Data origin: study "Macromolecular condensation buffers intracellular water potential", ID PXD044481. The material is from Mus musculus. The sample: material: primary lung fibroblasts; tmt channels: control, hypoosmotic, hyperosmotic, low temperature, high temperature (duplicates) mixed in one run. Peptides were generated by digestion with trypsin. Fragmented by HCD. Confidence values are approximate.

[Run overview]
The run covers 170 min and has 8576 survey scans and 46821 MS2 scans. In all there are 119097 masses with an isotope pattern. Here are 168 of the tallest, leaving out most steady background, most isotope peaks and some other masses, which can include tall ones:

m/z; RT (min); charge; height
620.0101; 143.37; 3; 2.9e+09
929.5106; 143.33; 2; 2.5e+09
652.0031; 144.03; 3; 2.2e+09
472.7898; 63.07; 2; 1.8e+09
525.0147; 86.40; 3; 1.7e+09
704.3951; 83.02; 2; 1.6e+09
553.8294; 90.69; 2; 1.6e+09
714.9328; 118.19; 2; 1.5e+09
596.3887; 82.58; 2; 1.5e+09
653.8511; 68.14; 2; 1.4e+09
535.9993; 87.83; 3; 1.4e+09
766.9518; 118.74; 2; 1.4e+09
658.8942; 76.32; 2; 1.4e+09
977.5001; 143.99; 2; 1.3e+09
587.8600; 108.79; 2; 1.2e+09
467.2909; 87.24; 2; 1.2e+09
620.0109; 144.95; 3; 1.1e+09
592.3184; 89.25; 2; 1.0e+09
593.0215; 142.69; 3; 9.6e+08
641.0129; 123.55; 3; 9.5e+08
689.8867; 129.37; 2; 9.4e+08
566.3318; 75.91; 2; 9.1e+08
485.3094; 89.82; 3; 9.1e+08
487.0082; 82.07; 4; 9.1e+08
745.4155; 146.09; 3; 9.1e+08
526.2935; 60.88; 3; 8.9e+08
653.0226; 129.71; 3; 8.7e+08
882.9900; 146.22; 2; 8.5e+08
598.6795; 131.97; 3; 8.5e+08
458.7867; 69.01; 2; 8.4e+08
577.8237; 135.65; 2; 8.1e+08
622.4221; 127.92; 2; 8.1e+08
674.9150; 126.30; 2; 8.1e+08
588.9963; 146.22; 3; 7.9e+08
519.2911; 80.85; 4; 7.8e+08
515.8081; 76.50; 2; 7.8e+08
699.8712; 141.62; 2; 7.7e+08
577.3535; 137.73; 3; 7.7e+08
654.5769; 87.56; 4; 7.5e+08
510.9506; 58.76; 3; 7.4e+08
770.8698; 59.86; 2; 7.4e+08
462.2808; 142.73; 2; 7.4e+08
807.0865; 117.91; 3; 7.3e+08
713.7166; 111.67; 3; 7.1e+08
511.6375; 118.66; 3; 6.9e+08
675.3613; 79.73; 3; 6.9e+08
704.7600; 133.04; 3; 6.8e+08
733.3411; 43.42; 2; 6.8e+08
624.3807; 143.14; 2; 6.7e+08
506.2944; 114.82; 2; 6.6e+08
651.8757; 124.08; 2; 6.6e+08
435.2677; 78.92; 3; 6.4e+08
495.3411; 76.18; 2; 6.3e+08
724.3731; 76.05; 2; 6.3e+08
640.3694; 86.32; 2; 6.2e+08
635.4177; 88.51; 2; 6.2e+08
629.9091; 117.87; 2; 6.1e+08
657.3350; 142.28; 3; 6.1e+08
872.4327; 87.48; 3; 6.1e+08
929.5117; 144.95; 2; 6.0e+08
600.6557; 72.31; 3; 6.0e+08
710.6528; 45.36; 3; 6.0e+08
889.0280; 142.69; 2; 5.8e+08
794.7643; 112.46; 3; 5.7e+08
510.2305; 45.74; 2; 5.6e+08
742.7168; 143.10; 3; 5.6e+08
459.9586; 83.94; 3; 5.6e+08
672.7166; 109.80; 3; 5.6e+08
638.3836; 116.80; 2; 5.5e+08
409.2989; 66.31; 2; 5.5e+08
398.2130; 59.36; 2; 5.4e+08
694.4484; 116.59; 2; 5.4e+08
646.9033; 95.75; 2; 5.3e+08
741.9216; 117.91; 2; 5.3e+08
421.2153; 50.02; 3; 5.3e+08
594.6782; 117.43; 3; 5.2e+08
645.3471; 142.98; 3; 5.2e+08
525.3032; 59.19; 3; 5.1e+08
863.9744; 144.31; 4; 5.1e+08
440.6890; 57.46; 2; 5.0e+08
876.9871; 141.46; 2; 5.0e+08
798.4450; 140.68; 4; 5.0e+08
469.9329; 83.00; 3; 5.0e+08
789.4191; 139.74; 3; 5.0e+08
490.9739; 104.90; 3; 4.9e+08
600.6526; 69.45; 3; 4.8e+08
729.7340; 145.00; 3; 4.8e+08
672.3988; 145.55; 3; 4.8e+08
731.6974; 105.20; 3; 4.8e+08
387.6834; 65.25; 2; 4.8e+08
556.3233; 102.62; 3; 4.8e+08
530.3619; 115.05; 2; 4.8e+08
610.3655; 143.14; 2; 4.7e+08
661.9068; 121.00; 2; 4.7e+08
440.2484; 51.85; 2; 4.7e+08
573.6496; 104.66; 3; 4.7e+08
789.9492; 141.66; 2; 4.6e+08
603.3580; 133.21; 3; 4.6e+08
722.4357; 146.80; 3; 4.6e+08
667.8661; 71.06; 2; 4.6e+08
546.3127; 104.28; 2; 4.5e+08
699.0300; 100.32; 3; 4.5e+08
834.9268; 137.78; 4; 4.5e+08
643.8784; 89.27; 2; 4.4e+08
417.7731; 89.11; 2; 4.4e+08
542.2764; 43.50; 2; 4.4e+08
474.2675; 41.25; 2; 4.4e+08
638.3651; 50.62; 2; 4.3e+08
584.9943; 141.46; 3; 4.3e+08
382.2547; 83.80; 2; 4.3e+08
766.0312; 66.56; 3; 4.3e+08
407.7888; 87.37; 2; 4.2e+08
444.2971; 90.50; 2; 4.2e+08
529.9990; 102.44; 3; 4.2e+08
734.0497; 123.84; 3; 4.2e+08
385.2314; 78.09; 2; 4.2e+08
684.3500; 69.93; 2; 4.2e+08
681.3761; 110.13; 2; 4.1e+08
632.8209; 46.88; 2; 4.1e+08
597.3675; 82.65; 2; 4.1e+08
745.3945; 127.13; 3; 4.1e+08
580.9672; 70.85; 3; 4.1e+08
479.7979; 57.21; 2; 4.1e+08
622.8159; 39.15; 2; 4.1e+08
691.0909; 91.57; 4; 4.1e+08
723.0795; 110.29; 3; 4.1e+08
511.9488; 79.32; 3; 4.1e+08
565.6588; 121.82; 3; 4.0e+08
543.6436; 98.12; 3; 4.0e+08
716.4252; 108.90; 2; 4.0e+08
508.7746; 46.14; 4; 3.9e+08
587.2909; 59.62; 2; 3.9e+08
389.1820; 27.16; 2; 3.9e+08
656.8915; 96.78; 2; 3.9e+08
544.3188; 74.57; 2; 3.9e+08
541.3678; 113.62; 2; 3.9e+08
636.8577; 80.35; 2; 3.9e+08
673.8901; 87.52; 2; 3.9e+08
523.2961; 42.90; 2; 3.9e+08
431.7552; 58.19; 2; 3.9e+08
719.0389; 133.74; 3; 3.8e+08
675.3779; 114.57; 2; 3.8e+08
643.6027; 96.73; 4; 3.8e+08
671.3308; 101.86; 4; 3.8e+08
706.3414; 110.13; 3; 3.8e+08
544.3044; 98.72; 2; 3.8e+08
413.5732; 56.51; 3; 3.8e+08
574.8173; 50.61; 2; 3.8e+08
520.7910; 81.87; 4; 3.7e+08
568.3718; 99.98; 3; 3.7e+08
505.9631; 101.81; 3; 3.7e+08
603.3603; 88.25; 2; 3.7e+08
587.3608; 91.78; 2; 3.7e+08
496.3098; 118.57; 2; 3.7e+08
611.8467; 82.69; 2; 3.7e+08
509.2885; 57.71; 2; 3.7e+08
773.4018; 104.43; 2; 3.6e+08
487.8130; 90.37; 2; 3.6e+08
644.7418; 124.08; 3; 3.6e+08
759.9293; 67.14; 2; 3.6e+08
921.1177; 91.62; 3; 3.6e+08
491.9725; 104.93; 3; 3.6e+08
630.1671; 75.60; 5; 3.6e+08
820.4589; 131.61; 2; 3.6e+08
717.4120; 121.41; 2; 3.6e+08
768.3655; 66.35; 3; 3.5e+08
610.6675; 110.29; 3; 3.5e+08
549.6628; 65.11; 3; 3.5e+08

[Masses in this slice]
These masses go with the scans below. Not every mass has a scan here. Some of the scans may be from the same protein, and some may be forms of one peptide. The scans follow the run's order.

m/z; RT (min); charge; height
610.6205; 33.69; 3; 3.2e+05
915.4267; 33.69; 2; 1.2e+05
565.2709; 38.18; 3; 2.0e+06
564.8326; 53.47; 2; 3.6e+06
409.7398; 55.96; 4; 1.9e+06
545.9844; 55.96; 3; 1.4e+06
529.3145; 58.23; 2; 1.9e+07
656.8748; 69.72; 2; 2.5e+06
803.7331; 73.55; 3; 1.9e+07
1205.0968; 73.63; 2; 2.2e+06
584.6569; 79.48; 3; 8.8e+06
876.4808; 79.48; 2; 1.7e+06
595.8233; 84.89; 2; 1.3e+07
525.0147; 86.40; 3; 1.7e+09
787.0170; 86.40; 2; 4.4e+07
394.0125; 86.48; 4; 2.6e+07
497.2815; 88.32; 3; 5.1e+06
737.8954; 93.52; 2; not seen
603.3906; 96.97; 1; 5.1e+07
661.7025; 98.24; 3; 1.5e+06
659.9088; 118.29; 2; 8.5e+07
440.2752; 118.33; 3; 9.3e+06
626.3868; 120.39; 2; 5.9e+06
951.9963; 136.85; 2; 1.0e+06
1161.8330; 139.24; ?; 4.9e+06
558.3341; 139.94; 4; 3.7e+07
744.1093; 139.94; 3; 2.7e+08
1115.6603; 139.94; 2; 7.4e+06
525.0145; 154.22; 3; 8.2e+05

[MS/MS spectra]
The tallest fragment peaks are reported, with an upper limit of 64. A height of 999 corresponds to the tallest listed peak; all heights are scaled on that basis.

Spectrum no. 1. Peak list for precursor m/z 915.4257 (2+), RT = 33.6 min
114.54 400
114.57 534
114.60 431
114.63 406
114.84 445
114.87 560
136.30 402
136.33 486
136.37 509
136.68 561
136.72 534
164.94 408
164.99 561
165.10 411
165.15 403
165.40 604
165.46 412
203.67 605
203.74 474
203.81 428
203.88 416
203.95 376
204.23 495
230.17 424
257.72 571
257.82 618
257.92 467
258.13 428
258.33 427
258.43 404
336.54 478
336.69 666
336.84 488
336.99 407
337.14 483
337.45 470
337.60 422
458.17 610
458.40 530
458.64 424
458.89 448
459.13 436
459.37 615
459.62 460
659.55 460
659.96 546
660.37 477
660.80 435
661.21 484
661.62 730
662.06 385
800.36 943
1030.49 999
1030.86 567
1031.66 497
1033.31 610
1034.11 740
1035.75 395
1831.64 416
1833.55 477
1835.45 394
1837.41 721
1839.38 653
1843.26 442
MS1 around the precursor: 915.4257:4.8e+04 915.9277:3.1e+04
Explained peaks: 1030.49 is y10, 800.36 is b6, 230.17 is cleaved tag
Ranking:
* [TMT6plex]-DEGPGDPSQEAGTQGR, 60%
Source protein: Opioid growth factor receptor (Ogfr, Q99PG2), if the peptide is right

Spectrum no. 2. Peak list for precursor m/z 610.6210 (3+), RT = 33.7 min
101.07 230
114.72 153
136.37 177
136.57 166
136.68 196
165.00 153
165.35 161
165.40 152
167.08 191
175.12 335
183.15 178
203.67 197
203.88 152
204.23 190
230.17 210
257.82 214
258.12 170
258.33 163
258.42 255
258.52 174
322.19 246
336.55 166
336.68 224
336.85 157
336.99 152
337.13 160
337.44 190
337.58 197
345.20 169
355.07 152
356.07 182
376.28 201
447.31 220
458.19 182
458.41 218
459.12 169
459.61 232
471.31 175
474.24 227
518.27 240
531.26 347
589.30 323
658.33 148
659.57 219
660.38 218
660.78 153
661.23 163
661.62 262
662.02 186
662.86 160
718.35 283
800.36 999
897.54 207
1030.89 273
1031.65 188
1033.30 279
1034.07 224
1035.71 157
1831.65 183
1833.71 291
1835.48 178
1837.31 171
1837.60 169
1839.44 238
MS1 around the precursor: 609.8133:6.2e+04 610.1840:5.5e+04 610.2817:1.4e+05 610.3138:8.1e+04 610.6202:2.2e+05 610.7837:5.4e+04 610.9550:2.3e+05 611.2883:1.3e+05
Explained peaks: 175.12 is y1 +R, 518.27 is y5, 589.30 is y6 +A, 718.35 is y7 +E, 345.20 is b1 +[TMT6plex]-D, 474.24 is b2 +E, 531.26 is b3 +G, 800.36 is b6 +PGD, 101.07 is Q immonium, 230.17 is cleaved tag
Ranking:
* [TMT6plex]-DEGPGDPSQEAGTQGR, 99%
Source protein: Opioid growth factor receptor (Ogfr, Q99PG2)

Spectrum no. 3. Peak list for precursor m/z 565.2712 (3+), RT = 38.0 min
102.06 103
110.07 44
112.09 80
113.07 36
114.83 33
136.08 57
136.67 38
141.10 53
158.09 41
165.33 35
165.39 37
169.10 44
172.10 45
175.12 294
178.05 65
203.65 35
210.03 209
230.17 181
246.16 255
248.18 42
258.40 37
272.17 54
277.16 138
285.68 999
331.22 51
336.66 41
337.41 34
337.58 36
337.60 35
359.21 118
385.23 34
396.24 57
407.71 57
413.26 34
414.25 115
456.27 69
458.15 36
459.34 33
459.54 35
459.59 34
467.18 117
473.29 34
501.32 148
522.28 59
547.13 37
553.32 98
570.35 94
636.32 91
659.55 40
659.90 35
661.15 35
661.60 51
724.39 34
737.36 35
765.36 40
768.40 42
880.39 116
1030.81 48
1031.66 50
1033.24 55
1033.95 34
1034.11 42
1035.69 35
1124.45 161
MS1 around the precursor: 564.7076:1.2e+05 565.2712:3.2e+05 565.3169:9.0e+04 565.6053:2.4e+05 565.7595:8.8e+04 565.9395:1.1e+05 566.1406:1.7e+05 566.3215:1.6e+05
Explained peaks: 175.12 is y1 +R, 331.22 is y2 +R, 473.29 is y4 +AA, 570.35 is y5 +P, 285.68 is y5²⁺, 407.71 is y7²⁺ +ED, 359.21 is b1 +[TMT6plex]-E, 522.28 is b2 +Y, 636.32 is b3 +N, 765.36 is b4 +E, 880.39 is b5 +D, 1124.45 is b7 +ED, 158.09 is y1-NH3, 385.23 is y3-NH3, 456.27 is y4-NH3, 553.32 is y5-NH3, 277.16 is y5-NH3²⁺, 737.36 is a4, 141.10 is int PA-CO, 169.10 is int PA, 396.24 is int PAAR, 102.06 is E immonium, 112.09 is R-NH3 immonium, 136.08 is Y immonium, 230.17 is cleaved tag
Ranking:
* [TMT6plex]-EYNEDEDPAARR, 99%
Source protein: Protein Red (Ik, Q9Z1M8)

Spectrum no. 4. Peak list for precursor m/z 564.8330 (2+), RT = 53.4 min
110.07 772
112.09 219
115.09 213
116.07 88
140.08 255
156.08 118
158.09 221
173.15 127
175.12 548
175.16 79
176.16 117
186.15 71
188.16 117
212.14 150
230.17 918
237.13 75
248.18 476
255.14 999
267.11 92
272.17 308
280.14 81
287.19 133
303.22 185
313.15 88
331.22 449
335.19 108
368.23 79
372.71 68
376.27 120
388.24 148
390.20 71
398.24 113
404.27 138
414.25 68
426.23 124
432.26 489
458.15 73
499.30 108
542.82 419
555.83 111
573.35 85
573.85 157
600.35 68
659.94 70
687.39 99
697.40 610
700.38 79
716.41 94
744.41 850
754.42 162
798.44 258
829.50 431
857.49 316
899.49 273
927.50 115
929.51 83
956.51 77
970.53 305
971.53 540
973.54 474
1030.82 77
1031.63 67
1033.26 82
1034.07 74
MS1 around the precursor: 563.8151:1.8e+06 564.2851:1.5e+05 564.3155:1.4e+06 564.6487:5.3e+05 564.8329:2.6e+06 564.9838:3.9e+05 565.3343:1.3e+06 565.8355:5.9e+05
Explained peaks: 175.12 is y1 +R, 272.17 is y2 +P, 499.30 is y5 +GGL, 600.35 is y6 +T, 697.40 is y7 +P, 798.44 is y8 +T, 331.22 is b1 +[TMT6plex]-T, 432.26 is b2 +T, 687.39 is b5 +PTG, 744.41 is b6 +G, 857.49 is b7 +L, 158.09 is y1-NH3, 255.14 is y2-NH3, 368.23 is y3-NH3, 414.25 is b2-H2O, 303.22 is a1, 404.27 is a2, 716.41 is a6, 829.50 is a7, 555.83 is p-H2O²⁺, 313.15 is int PTGG, 426.23 is int PTGGL, 112.09 is R-NH3 immonium, 230.17 is cleaved tag
Ranking:
* [TMT6plex]-TTPTGGLPR, 99%
Source protein: Zinc finger protein Pegasus (Ikzf5, Q8BU00)

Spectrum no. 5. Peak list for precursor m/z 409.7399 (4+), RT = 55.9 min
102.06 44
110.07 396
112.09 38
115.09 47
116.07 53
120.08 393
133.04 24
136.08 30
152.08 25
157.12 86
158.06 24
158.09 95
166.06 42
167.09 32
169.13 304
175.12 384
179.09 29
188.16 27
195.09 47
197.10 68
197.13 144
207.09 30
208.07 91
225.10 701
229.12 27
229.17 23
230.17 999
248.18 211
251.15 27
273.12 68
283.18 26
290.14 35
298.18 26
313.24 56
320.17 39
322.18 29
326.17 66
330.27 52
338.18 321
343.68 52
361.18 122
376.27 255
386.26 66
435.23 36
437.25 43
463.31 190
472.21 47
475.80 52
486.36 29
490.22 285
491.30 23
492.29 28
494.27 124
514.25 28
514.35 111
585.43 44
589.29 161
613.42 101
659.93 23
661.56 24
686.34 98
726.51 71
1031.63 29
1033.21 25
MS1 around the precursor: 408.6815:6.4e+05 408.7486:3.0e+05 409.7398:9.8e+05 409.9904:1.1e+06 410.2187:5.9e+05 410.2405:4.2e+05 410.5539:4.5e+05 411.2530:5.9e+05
Explained peaks: 175.12 is y1 +R, 290.14 is y2 +D, 361.18 is y3 +A, 490.22 is y4 +E, 589.29 is y5 +V, 686.34 is y6 +P, 343.68 is y6²⁺, 225.10 is b2 +SH, 338.18 is b3 +L, 437.25 is b4 +V, 494.27 is b5 +G, 475.80 is b7²⁺ +VK[TMT6plex], 158.09 is y1-NH3, 273.12 is y2-NH3, 472.21 is y4-H2O, 207.09 is b2-H2O, 320.17 is b3-H2O, 197.10 is a2, 169.13 is int PV-CO, 197.13 is int PV, 229.12 is int VE, 251.15 is int HL, 326.17 is int PVE, 514.35 is int GVK[TMT6plex], 613.42 is int VGVK[TMT6plex], 102.06 is E immonium, 110.07 is H immonium, 112.09 is R-NH3 immonium, 230.17 is cleaved tag
Ranking:
* SHLVGVK[TMT6plex]PVEADR, 99%
Source protein: Protein transport protein Sec16A (Sec16a, E9QAT4)

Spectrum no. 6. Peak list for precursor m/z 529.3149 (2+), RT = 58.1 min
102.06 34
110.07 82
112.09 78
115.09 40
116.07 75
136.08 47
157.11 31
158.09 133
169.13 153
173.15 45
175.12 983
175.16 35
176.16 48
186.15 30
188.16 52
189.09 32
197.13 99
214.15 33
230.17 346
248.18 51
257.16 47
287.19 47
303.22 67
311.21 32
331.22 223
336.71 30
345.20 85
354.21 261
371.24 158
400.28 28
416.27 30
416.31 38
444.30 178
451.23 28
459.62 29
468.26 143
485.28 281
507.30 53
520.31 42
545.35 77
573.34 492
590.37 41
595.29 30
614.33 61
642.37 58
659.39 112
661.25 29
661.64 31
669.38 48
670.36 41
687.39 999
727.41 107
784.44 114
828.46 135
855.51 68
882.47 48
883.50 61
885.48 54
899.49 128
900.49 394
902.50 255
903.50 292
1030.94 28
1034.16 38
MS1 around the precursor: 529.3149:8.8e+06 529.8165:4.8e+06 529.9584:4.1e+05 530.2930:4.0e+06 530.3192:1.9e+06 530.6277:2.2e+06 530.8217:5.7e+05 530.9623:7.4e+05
Explained peaks: 175.12 is y1 +R, 371.24 is y3 +PV, 485.28 is y4 +N, 614.33 is y5 +E, 727.41 is y6 +L, 331.22 is b1 +[TMT6plex]-T, 444.30 is b2 +L, 573.34 is b3 +E, 687.39 is b4 +N, 784.44 is b5 +P, 883.50 is b6 +V, 157.11 is y1-H2O, 158.09 is y1-NH3, 257.16 is y2-NH3, 354.21 is y3-NH3, 468.26 is y4-NH3, 669.38 is b4-H2O, 670.36 is b4-NH3, 303.22 is a1, 416.31 is a2, 545.35 is a3, 659.39 is a4, 855.51 is a6, 520.31 is p-H2O²⁺, 169.13 is int PV-CO, 197.13 is int PV, 102.06 is E immonium, 112.09 is R-NH3 immonium, 230.17 is cleaved tag
Ranking:
* [TMT6plex]-TLENPVR, 99%
Source protein: Protein transport protein Sec16A (Sec16a, E9QAT4)

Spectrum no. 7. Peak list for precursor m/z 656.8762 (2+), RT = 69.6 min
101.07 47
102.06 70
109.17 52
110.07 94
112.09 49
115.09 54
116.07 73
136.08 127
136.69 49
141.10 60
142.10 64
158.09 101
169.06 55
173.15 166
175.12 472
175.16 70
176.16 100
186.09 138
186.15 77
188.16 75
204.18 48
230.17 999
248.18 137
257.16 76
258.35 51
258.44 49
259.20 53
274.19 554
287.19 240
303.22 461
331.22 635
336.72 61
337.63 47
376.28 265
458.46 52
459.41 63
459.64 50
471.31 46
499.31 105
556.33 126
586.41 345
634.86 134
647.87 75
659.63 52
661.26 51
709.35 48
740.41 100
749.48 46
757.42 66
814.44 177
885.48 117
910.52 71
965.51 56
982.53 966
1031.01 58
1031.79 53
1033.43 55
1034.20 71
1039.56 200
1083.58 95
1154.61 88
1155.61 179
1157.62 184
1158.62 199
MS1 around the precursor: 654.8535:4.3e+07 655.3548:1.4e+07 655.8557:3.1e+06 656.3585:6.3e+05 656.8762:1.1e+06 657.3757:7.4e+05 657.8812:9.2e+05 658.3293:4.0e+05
Explained peaks: 175.12 is y1 +R, 274.19 is y2 +V, 757.42 is y7, 814.44 is y8 +G, 885.48 is y9 +A, 982.53 is y10 +P, 331.22 is b1 +[TMT6plex]-T, 499.31 is b3 +PA, 556.33 is b4 +G, 740.41 is b6 +PS, 910.52 is b8 +LG, 1039.56 is b9 +E, 158.09 is y1-NH3, 257.16 is y2-NH3, 965.51 is y10-NH3, 303.22 is a1, 471.31 is a3, 647.87 is p-H2O²⁺, 102.06 is E immonium, 112.09 is R-NH3 immonium, 230.17 is cleaved tag
Ranking:
* [TMT6plex]-TPAGPSLGEVR, 99%
Source protein: Programmed cell death protein 7 (Pdcd7, Q9WTY1)

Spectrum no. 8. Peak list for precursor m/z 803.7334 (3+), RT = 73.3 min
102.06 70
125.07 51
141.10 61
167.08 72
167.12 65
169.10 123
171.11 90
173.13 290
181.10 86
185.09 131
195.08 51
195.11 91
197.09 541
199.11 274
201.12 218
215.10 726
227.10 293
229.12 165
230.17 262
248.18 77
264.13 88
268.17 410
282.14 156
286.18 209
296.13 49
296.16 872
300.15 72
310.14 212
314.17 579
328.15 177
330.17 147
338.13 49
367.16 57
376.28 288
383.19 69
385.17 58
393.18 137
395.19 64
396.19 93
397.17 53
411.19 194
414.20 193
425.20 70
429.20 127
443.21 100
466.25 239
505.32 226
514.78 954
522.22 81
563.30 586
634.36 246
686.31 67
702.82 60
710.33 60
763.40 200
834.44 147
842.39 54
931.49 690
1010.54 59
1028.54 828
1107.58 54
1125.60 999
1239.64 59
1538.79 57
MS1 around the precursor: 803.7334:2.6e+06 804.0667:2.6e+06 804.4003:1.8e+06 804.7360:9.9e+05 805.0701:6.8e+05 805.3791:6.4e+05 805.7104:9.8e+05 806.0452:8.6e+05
Explained peaks: 376.28 is y1 +K[TMT6plex], 505.32 is y2 +E, 634.36 is y3 +E, 763.40 is y4 +E, 834.44 is y5 +A, 931.49 is y6 +P, 466.25 is y6²⁺, 1028.54 is y7 +P, 514.78 is y7²⁺, 1125.60 is y8 +P, 563.30 is y8²⁺, 1239.64 is y9 +N, 1538.79 is y12 +PTT, 215.10 is b2 +[Acetyl]-AT, 314.17 is b3 +V, 443.21 is b4 +E, 1010.54 is y7-H2O, 1107.58 is y8-H2O, 197.09 is b2-H2O, 296.16 is b3-H2O, 425.20 is b4-H2O, 286.18 is a3, 141.10 is int PA-CO, 167.12 is int PP-CO, 169.10 is int PA, 171.11 is int TP-CO, 173.13 is int TV-CO, 181.10 is int TP-H2O, 195.11 is int PP, 199.11 is int TP, 201.12 is int TV, 227.10 is int EP, 229.12 is int VE, 282.14 is int TTP-H2O, 300.15 is int TTP, 310.14 is int PET-H2O, 328.15 is int PET, 330.17 is int TVE, 395.19 is int PPAE, 414.20 is int PTTN, 429.20 is int PETT, 102.06 is E immonium, 230.17 is cleaved tag
Ranking:
* [Acetyl]-ATVEPETTPTTNPPPAEEEK[TMT6plex], 99%
Source protein: Eukaryotic translation initiation factor 4E (Eif4e, P63073)

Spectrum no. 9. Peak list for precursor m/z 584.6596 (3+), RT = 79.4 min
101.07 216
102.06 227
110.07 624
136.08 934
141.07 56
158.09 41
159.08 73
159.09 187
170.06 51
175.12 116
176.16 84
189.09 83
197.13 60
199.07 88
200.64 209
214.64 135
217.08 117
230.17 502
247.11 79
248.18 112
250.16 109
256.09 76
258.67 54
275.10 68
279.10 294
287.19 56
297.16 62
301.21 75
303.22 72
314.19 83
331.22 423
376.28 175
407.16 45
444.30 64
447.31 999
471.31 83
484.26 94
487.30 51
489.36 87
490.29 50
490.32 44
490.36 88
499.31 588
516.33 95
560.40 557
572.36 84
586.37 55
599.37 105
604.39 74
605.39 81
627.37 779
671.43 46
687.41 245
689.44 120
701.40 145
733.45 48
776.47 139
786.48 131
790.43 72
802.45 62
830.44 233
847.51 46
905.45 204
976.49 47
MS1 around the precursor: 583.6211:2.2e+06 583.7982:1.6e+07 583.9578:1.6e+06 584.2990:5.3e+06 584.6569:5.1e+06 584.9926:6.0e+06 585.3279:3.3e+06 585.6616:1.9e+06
Explained peaks: 447.31 is y2 +K[TMT6plex]A, 560.40 is y3 +L, 689.44 is y4 +E, 776.47 is y5 +S, 847.51 is y6 +A, 331.22 is b1 +[TMT6plex]-T, 499.31 is b3 +PA, 627.37 is b4 +Q, 790.43 is b5 +Y, 905.45 is b6 +D, 976.49 is b7 +A, 671.43 is y4-H2O, 303.22 is a1, 471.31 is a3, 599.37 is a4, 141.07 is int AS-H2O, 159.08 is int AS, 189.09 is int SE-CO, 199.07 is int SE-H2O, 217.08 is int SE, 279.10 is int YD, 297.16 is int PAQ, 407.16 is int QYD, 101.07 is Q immonium, 102.06 is E immonium, 136.08 is Y immonium, 230.17 is cleaved tag
Ranking:
* [TMT6plex]-TPAQYDASELK[TMT6plex]A, 99%
Source protein: Annexin A2 (Anxa2, P07356)

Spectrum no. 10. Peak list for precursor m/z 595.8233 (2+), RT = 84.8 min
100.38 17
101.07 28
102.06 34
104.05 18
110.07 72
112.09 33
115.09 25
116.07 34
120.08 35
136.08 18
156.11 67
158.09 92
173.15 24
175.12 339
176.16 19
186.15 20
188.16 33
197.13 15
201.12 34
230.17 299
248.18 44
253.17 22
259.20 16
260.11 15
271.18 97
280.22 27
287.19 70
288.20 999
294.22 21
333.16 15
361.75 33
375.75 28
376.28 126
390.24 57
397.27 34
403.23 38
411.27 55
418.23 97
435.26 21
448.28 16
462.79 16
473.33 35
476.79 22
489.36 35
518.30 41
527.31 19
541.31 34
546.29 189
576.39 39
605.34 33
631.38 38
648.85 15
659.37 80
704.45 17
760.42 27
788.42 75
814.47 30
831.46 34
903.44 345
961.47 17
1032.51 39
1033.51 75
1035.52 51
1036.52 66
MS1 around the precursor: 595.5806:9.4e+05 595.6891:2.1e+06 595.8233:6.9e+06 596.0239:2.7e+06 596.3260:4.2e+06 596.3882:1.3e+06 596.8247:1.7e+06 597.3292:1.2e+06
Explained peaks: 175.12 is y1 +R, 288.20 is y2 +L, 403.23 is y3 +D, 287.19 is b1 +[TMT6plex]-G, 418.23 is b2 +M, 546.29 is b3 +Q, 659.37 is b4 +L, 788.42 is b5 +E, 903.44 is b6 +D, 158.09 is y1-NH3, 271.18 is y2-NH3, 259.20 is a1, 390.24 is a2, 518.30 is a3, 631.38 is a4, 760.42 is a5, 260.11 is int MQ, 101.07 is Q immonium, 102.06 is E immonium, 104.05 is M immonium, 112.09 is R-NH3 immonium, 230.17 is cleaved tag
Ranking:
* [TMT6plex]-GMQLEDLR, 99%
Source protein: NF-kappa-B essential modulator (Ikbkg, O88522)

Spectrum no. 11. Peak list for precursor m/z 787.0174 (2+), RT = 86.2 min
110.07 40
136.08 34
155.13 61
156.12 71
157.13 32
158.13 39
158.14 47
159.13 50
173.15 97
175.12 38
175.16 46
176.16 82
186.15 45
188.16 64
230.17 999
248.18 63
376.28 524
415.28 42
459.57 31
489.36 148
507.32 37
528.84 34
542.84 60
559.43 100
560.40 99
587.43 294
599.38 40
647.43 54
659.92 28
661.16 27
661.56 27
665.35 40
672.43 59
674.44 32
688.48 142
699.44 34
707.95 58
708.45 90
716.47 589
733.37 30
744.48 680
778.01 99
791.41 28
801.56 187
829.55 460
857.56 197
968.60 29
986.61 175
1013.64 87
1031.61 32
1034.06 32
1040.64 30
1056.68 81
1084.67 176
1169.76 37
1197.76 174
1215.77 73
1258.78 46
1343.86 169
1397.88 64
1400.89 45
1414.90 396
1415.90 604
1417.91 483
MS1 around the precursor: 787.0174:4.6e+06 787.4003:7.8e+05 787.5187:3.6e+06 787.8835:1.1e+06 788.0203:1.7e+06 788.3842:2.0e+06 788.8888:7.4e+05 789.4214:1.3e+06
Explained peaks: 376.28 is y1 +K[TMT6plex], 489.36 is y2 +L, 560.40 is y3 +A, 647.43 is y4 +S, 744.48 is y5 +P, 857.56 is y6 +L, 986.61 is y7 +E, 587.43 is b1 +[TMT6plex]-K[TMT6plex], 716.47 is b2 +E, 829.55 is b3 +L, 1013.64 is b5 +PS, 507.32 is b5²⁺, 1084.67 is b6 +A, 542.84 is b6²⁺, 1197.76 is b7 +L, 599.38 is b7²⁺, 968.60 is y7-H2O, 699.44 is b2-NH3, 559.43 is a1, 688.48 is a2, 801.56 is a3, 1056.68 is a6, 1169.76 is a7, 778.01 is p-H2O²⁺, 230.17 is cleaved tag
Ranking:
* [TMT6plex]-K[TMT6plex]ELPSALK[TMT6plex], 99%
Source protein: Annexin A2 (Anxa2, P07356)

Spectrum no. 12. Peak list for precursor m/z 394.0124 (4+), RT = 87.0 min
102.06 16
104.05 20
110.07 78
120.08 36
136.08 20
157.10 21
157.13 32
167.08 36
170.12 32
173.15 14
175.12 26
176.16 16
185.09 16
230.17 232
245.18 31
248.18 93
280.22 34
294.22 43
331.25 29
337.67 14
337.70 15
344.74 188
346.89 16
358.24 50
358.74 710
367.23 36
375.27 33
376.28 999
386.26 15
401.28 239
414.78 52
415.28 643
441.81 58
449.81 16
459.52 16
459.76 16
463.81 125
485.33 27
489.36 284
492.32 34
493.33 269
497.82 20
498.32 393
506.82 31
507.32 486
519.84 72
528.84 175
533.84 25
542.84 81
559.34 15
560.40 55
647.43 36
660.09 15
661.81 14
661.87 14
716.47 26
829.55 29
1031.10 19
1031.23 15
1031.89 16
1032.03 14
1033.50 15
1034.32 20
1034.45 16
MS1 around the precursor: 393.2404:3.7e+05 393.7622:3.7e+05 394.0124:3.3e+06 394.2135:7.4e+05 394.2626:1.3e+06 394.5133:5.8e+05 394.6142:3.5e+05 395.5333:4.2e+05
Same neutral mass as scan 11, at another charge. Shared peaks include that scan's b2, b3, b5²⁺, b6²⁺, y1, y2, y3 and y4.
Explained peaks: 376.28 is y1 +K[TMT6plex], 489.36 is y2 +L, 245.18 is y2²⁺, 560.40 is y3 +A, 647.43 is y4 +S, 294.22 is b1²⁺ +[TMT6plex]-K[TMT6plex], 716.47 is b2 +E, 358.74 is b2²⁺, 829.55 is b3 +L, 415.28 is b3²⁺, 463.81 is b4²⁺ +P, 507.32 is b5²⁺ +S, 542.84 is b6²⁺ +A, 498.32 is b5-H2O²⁺, 533.84 is b6-H2O²⁺, 157.10 is int PS-CO, 167.08 is int PS-H2O, 185.09 is int PS, 102.06 is E immonium, 230.17 is cleaved tag
Ranking:
* [TMT6plex]-K[TMT6plex]ELPSALK[TMT6plex], 99%
Source protein: Annexin A2 (Anxa2, P07356)

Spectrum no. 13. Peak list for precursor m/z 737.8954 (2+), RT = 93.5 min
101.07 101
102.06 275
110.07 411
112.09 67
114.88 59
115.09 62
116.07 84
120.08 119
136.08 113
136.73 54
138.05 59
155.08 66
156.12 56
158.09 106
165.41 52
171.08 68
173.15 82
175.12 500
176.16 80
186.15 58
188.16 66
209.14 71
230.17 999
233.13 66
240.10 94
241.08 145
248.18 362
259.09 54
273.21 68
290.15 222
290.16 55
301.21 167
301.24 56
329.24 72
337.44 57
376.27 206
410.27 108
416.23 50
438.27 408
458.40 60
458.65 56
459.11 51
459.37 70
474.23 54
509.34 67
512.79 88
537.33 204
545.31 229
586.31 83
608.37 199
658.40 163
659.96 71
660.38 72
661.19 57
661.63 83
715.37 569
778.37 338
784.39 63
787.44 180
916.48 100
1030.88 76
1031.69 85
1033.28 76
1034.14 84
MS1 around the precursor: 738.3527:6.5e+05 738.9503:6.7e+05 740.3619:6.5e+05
Explained peaks: no assignments
Ranking: not identified

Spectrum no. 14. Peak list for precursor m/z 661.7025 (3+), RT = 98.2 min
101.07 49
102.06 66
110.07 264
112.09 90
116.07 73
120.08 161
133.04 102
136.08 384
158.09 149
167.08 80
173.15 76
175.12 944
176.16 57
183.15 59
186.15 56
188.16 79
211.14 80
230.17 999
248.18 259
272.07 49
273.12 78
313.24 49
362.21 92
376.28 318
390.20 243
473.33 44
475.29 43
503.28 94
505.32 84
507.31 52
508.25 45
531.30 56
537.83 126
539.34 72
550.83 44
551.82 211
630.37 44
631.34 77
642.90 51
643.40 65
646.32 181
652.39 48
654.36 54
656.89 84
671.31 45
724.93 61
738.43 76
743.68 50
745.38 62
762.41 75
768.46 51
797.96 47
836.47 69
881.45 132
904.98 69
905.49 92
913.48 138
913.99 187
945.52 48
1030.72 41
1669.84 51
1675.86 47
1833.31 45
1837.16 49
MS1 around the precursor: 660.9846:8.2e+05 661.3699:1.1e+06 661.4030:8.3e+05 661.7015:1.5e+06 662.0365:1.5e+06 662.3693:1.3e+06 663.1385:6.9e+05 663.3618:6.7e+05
Explained peaks: 175.12 is y1 +R, 508.25 is y4 +FAD, 671.31 is y5 +Y, 881.45 is y7 +PL, 390.20 is b1 +[TMT6plex]-C[Carbamidomethyl], 503.28 is b2 +I, 631.34 is b3 +Q, 745.38 is b4 +N, 551.82 is b5²⁺ +K[TMT6plex], 656.89 is b7²⁺ +PL, 738.43 is b8²⁺ +Y, 904.98 is b11²⁺ +FAD, 158.09 is y1-NH3, 273.12 is y2-NH3, 362.21 is a1, 475.29 is a2, 101.07 is Q immonium, 112.09 is R-NH3 immonium, 120.08 is F immonium, 133.04 is C(cam) immonium, 136.08 is Y immonium, 230.17 is cleaved tag, 905.49 is b11²⁺ M+1
Ranking:
* [TMT6plex]-C[Carbamidomethyl]IQNK[TMT6plex]PLYFADR, 99%
Source protein: Annexin A2 (Anxa2, P07356)

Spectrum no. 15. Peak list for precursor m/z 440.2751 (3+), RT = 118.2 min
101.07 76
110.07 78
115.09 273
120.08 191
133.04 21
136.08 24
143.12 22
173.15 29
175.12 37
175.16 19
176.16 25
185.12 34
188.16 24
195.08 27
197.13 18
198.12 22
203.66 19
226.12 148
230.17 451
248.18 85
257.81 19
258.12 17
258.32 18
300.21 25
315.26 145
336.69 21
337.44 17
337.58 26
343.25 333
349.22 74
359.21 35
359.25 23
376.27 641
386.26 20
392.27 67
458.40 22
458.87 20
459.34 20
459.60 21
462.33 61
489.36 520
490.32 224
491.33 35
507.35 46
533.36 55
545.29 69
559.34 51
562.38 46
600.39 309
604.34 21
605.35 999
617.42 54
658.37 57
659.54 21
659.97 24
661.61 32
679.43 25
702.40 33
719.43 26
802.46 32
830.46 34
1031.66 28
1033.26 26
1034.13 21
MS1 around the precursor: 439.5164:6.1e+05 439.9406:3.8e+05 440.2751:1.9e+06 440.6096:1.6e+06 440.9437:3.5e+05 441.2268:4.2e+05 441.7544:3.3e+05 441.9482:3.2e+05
Explained peaks: 376.27 is y1 +K[TMT6plex], 489.36 is y2 +L, 617.42 is y3 +Q, 343.25 is b1 +[TMT6plex]-L, 490.32 is b2 +F, 605.35 is b3 +D, 702.40 is b4 +P, 830.46 is b5 +Q, 359.25 is y1-NH3, 600.39 is y3-NH3, 349.22 is y4-NH3²⁺, 315.26 is a1, 462.33 is a2, 802.46 is a5, 198.12 is int PQ-CO, 226.12 is int PQ, 101.07 is Q immonium, 120.08 is F immonium, 230.17 is cleaved tag
Ranking:
* [TMT6plex]-LFDPQLK[TMT6plex], 98%
Source protein: Protein transport protein Sec16A (Sec16a, E9QAT4)

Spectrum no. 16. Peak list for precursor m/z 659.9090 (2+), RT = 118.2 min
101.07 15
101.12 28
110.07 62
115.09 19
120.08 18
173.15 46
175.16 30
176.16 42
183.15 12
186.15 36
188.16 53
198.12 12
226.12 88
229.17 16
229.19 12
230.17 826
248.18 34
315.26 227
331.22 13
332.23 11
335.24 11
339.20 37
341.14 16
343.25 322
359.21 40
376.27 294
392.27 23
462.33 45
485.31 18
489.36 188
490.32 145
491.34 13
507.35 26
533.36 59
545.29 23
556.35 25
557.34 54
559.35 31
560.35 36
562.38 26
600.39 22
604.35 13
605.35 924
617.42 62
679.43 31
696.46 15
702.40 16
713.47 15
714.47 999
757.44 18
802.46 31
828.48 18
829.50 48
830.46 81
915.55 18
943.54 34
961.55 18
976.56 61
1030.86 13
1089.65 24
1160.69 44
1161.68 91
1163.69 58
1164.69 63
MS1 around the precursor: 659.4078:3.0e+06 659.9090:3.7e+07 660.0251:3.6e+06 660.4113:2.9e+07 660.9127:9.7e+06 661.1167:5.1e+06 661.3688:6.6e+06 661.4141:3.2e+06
The same neutral mass as scan 15, in a different charge state and at about the same time. The peaks in common include scan 15's b1, b2, b3, b4, b5, y1, y2 and y3.
Explained peaks: 376.27 is y1 +K[TMT6plex], 489.36 is y2 +L, 617.42 is y3 +Q, 714.47 is y4 +P, 829.50 is y5 +D, 976.56 is y6 +F, 343.25 is b1 +[TMT6plex]-L, 490.32 is b2 +F, 605.35 is b3 +D, 702.40 is b4 +P, 830.46 is b5 +Q, 943.54 is b6 +L, 600.39 is y3-NH3, 696.46 is y4-H2O, 315.26 is a1, 462.33 is a2, 802.46 is a5, 915.55 is a6, 198.12 is int PQ-CO, 226.12 is int PQ, 339.20 is int PQL, 341.14 is int DPQ, 101.07 is Q immonium, 120.08 is F immonium, 230.17 is cleaved tag
Ranking:
* [TMT6plex]-LFDPQLK[TMT6plex], 99%
Source protein: Protein transport protein Sec16A (Sec16a, E9QAT4)

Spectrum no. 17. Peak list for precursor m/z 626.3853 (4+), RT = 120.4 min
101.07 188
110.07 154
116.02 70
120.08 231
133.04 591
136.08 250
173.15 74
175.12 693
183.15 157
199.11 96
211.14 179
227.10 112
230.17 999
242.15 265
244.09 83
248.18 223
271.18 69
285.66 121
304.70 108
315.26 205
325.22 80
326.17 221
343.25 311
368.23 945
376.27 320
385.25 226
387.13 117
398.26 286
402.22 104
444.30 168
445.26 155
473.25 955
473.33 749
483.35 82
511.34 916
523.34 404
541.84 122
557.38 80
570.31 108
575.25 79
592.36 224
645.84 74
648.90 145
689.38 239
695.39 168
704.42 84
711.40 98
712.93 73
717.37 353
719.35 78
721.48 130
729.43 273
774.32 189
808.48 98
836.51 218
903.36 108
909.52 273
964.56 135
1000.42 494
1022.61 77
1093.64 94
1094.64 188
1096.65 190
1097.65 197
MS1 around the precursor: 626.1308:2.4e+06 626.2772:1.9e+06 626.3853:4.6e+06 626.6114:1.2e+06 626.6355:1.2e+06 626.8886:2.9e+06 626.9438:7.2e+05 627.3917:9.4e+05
Explained peaks: 376.27 is y1 +K[TMT6plex], 473.33 is y2 +P, 541.84 is y5²⁺ +HK[TMT6plex]D, 592.36 is y6²⁺ +T, 648.90 is y7²⁺ +I, 712.93 is y8²⁺ +Q, 398.26 is b2 +[TMT6plex]-PA, 511.34 is b3 +L, 721.48 is b5 +PL, 836.51 is b6 +D, 964.56 is b7 +Q, 704.42 is y8-NH3²⁺, 483.35 is a3, 326.17 is int PLD, 711.40 is int THK[TMT6plex]D, 101.07 is Q immonium, 110.07 is H immonium, 230.17 is cleaved tag
Ranking:
* [TMT6plex]-PALPLDQLQITHK[TMT6plex]DPK[TMT6plex] selected as M+1, 90%
Source protein: Activating signal cointegrator 1 complex subunit 2 (Ascc2, Q91WR3)

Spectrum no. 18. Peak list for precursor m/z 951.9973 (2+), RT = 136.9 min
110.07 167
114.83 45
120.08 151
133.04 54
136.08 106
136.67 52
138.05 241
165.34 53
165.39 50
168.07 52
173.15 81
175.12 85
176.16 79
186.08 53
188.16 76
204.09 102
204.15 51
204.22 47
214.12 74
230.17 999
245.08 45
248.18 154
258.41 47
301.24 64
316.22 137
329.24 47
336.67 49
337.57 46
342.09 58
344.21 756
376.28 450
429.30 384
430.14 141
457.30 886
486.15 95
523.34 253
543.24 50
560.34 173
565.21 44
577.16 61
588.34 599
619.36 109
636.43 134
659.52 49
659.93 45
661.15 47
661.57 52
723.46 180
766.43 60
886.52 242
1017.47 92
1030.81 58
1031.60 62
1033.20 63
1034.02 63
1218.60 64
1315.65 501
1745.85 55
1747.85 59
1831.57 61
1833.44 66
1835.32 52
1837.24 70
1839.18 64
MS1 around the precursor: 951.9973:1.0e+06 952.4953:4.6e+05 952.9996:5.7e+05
Explained peaks: 376.28 is y1 +K[TMT6plex], 523.34 is y2 +F, 636.43 is y3 +L, 723.46 is y4 +S, 886.52 is y5 +Y, 1218.60 is y8 +GC[Carbamidomethyl]D, 1315.65 is y9 +P, 344.21 is b1 +[TMT6plex]-N, 457.30 is b2 +L, 588.34 is b3 +M, 1017.47 is b7, 316.22 is a1, 429.30 is a2, 560.34 is a3, 430.14 is int PGC[Carbamidomethyl]D, 120.08 is F immonium, 133.04 is C(cam) immonium, 136.08 is Y immonium, 230.17 is cleaved tag
Ranking:
* [TMT6plex]-NLMPGC[Carbamidomethyl]DYSLFK[TMT6plex], 99%
Source protein: Eukaryotic translation initiation factor 4E (Eif4e, P63073)

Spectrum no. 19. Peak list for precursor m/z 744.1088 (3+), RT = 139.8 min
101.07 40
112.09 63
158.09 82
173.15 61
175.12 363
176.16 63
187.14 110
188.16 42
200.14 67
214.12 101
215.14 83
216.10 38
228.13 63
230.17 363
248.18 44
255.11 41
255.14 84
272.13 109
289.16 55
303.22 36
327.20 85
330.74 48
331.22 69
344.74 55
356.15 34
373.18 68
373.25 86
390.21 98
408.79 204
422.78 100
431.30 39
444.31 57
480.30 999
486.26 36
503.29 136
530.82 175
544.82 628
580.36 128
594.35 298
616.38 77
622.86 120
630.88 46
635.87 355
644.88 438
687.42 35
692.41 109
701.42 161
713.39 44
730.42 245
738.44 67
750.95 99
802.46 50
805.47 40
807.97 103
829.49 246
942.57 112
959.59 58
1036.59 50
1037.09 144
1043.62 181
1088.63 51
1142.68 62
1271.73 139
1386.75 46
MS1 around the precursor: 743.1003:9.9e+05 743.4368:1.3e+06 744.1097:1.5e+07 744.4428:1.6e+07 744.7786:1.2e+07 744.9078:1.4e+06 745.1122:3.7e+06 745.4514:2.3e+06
Explained peaks: 175.12 is y1 +R, 289.16 is y2 +N, 390.21 is y3 +T, 503.29 is y4 +L, 616.38 is y5 +I, 730.42 is y6 +N, 829.49 is y7 +V, 942.57 is y8 +I, 1043.62 is y9 +T, 1142.68 is y10 +V, 1271.73 is y11 +E, 1386.75 is y12 +D, 331.22 is b1 +[TMT6plex]-T, 344.74 is b2²⁺ +K[TMT6plex], 373.25 is b3²⁺ +G, 422.78 is b4²⁺ +V, 959.59 is b5 +D, 480.30 is b5²⁺, 1088.63 is b6 +E, 544.82 is b6²⁺, 594.35 is b7²⁺ +V, 644.88 is b8²⁺ +T, 701.42 is b9²⁺ +I, 750.95 is b10²⁺ +V, 807.97 is b11²⁺ +N, 158.09 is y1-NH3, 272.13 is y2-NH3, 373.18 is y3-NH3, 486.26 is y4-NH3, 713.39 is y6-NH3, 635.87 is b8-H2O²⁺, 692.41 is b9-H2O²⁺, 303.22 is a1, 738.44 is p-NH3³⁺, 187.14 is int TI-CO, 200.14 is int NI-CO, 214.12 is int VN, 215.14 is int TI, 216.10 is int TN, 228.13 is int NI, 327.20 is int IVN, 112.09 is R-NH3 immonium, 230.17 is cleaved tag
Ranking:
* [TMT6plex]-TK[TMT6plex]GVDEVTIVNILTNR, 99%
Source protein: Annexin A2 (Anxa2, P07356)

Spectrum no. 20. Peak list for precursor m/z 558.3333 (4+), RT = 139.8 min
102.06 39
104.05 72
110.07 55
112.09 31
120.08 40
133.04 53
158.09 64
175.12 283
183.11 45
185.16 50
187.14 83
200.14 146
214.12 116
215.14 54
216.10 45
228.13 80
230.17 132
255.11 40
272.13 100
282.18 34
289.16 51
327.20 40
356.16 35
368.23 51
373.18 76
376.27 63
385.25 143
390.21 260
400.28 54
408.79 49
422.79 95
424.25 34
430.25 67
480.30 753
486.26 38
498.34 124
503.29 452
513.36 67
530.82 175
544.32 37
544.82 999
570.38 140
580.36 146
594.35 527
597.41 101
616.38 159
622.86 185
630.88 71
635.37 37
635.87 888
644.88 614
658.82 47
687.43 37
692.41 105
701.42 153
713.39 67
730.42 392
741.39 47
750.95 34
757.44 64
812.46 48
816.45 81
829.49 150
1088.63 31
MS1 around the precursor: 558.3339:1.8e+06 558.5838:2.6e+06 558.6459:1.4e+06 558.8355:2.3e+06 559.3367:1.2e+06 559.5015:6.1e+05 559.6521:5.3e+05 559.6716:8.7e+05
Same neutral mass as scan 19, at another charge and at about the same time. The peaks in common include scan 19's b10²⁺, y1, y2, y3, y4, y5, y6 and y7.
Explained peaks: 175.12 is y1 +R, 289.16 is y2 +N, 390.21 is y3 +T, 503.29 is y4 +L, 616.38 is y5 +I, 730.42 is y6 +N, 829.49 is y7 +V, 422.79 is b4²⁺, 480.30 is b5²⁺ +D, 1088.63 is b6 +E, 544.82 is b6²⁺, 594.35 is b7²⁺ +V, 644.88 is b8²⁺ +T, 701.42 is b9²⁺ +I, 750.95 is b10²⁺ +V, 158.09 is y1-NH3, 272.13 is y2-NH3, 373.18 is y3-NH3, 486.26 is y4-NH3, 713.39 is y6-NH3, 812.46 is y7-NH3, 635.87 is b8-H2O²⁺, 692.41 is b9-H2O²⁺, 187.14 is int TI-CO, 200.14 is int NI-CO, 214.12 is int VN, 215.14 is int TI, 216.10 is int TN, 228.13 is int NI, 327.20 is int IVN, 102.06 is E immonium, 112.09 is R-NH3 immonium, 230.17 is cleaved tag
Ranking:
* [TMT6plex]-TK[TMT6plex]GVDEVTIVNILTNR, 99%
Source protein: Annexin A2 (Anxa2, P07356)

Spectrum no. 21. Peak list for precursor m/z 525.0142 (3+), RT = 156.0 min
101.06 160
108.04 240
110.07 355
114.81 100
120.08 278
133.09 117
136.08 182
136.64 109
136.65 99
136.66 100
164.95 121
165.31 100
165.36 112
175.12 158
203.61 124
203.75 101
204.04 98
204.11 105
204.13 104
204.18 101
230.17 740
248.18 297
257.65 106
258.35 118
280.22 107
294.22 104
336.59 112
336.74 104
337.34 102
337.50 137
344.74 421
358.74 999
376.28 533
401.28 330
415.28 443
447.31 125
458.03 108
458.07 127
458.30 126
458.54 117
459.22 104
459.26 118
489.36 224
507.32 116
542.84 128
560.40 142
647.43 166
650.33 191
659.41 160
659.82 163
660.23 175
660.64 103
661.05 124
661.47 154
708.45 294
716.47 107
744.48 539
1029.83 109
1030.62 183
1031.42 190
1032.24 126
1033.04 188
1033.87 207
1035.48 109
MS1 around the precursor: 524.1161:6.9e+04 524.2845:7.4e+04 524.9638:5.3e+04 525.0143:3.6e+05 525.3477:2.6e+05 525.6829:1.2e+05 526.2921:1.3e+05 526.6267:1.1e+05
Same neutral mass as scan 12, at another charge, but 69 min later. Shared peaks include scan 12's b2²⁺, b3²⁺, b5²⁺, b6²⁺, y1, y2, y3 and y4.
Explained peaks: 376.28 is y1 +K[TMT6plex], 489.36 is y2 +L, 560.40 is y3 +A, 647.43 is y4 +S, 744.48 is y5 +P, 294.22 is b1²⁺ +[TMT6plex]-K[TMT6plex], 716.47 is b2 +E, 358.74 is b2²⁺, 415.28 is b3²⁺ +L, 507.32 is b5²⁺ +PS, 542.84 is b6²⁺ +A, 230.17 is cleaved tag
Ranking:
* [TMT6plex]-K[TMT6plex]ELPSALK[TMT6plex], 99%
Source protein: Annexin A2 (Anxa2, P07356)

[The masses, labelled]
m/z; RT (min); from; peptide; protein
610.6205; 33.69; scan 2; [TMT6plex]-DEGPGDPSQEAGTQGR; Ogfr
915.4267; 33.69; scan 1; [TMT6plex]-DEGPGDPSQEAGTQGR (uncertain); Ogfr, if the peptide is right
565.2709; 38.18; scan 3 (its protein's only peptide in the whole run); [TMT6plex]-EYNEDEDPAARR; Ik (rests on one peptide)
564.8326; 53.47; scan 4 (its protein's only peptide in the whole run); [TMT6plex]-TTPTGGLPR; Ikzf5 (rests on one peptide)
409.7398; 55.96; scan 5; SHLVGVK[TMT6plex]PVEADR; Sec16a
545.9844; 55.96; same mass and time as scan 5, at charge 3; SHLVGVK[TMT6plex]PVEADR; Sec16a
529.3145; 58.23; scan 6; [TMT6plex]-TLENPVR; Sec16a
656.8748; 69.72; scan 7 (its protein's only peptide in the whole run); [TMT6plex]-TPAGPSLGEVR; Pdcd7 (rests on one peptide)
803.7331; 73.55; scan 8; [Acetyl]-ATVEPETTPTTNPPPAEEEK[TMT6plex]; Eif4e
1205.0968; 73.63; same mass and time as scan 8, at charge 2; [Acetyl]-ATVEPETTPTTNPPPAEEEK[TMT6plex]; Eif4e
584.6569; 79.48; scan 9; [TMT6plex]-TPAQYDASELK[TMT6plex]A; Anxa2
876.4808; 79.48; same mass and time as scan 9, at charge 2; [TMT6plex]-TPAQYDASELK[TMT6plex]A; Anxa2
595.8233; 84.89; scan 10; [TMT6plex]-GMQLEDLR; Ikbkg
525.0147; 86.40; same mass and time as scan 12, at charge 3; [TMT6plex]-K[TMT6plex]ELPSALK[TMT6plex]; Anxa2
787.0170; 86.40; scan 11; [TMT6plex]-K[TMT6plex]ELPSALK[TMT6plex]; Anxa2
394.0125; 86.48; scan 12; [TMT6plex]-K[TMT6plex]ELPSALK[TMT6plex]; Anxa2
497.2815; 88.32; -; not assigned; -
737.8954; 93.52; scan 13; not assigned; -
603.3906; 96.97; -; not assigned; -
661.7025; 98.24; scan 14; [TMT6plex]-C[Carbamidomethyl]IQNK[TMT6plex]PLYFADR; Anxa2
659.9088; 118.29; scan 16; [TMT6plex]-LFDPQLK[TMT6plex]; Sec16a
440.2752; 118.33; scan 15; [TMT6plex]-LFDPQLK[TMT6plex]; Sec16a
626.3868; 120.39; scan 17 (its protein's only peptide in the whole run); [TMT6plex]-PALPLDQLQITHK[TMT6plex]DPK[TMT6plex] selected as M+1; Ascc2 (rests on one peptide)
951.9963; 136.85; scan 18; [TMT6plex]-NLMPGC[Carbamidomethyl]DYSLFK[TMT6plex]; Eif4e
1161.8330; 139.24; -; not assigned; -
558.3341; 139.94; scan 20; [TMT6plex]-TK[TMT6plex]GVDEVTIVNILTNR; Anxa2
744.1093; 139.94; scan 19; [TMT6plex]-TK[TMT6plex]GVDEVTIVNILTNR; Anxa2
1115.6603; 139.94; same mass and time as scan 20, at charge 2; [TMT6plex]-TK[TMT6plex]GVDEVTIVNILTNR; Anxa2
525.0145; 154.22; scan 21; [TMT6plex]-K[TMT6plex]ELPSALK[TMT6plex]; Anxa2

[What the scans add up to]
- Scans 5, 6, 15 and 16: 3 peptides of Protein transport protein Sec16A (Sec16a, E9QAT4). These scans cover residues 638-650, 1019-1025 and 1872-1878 of its 2357 residues.
- Scans 8 and 18: 2 peptides of Eukaryotic translation initiation factor 4E (Eif4e, P63073). These scans cover residues 2-21 and 84-95 of its 217 residues.
- Scans 9, 11, 12, 14, 19, 20 and 21: 4 peptides of Annexin A2 (Anxa2, P07356). These scans cover residues 48-63, 81-88, 105-116 and 262-273 of its 339 residues.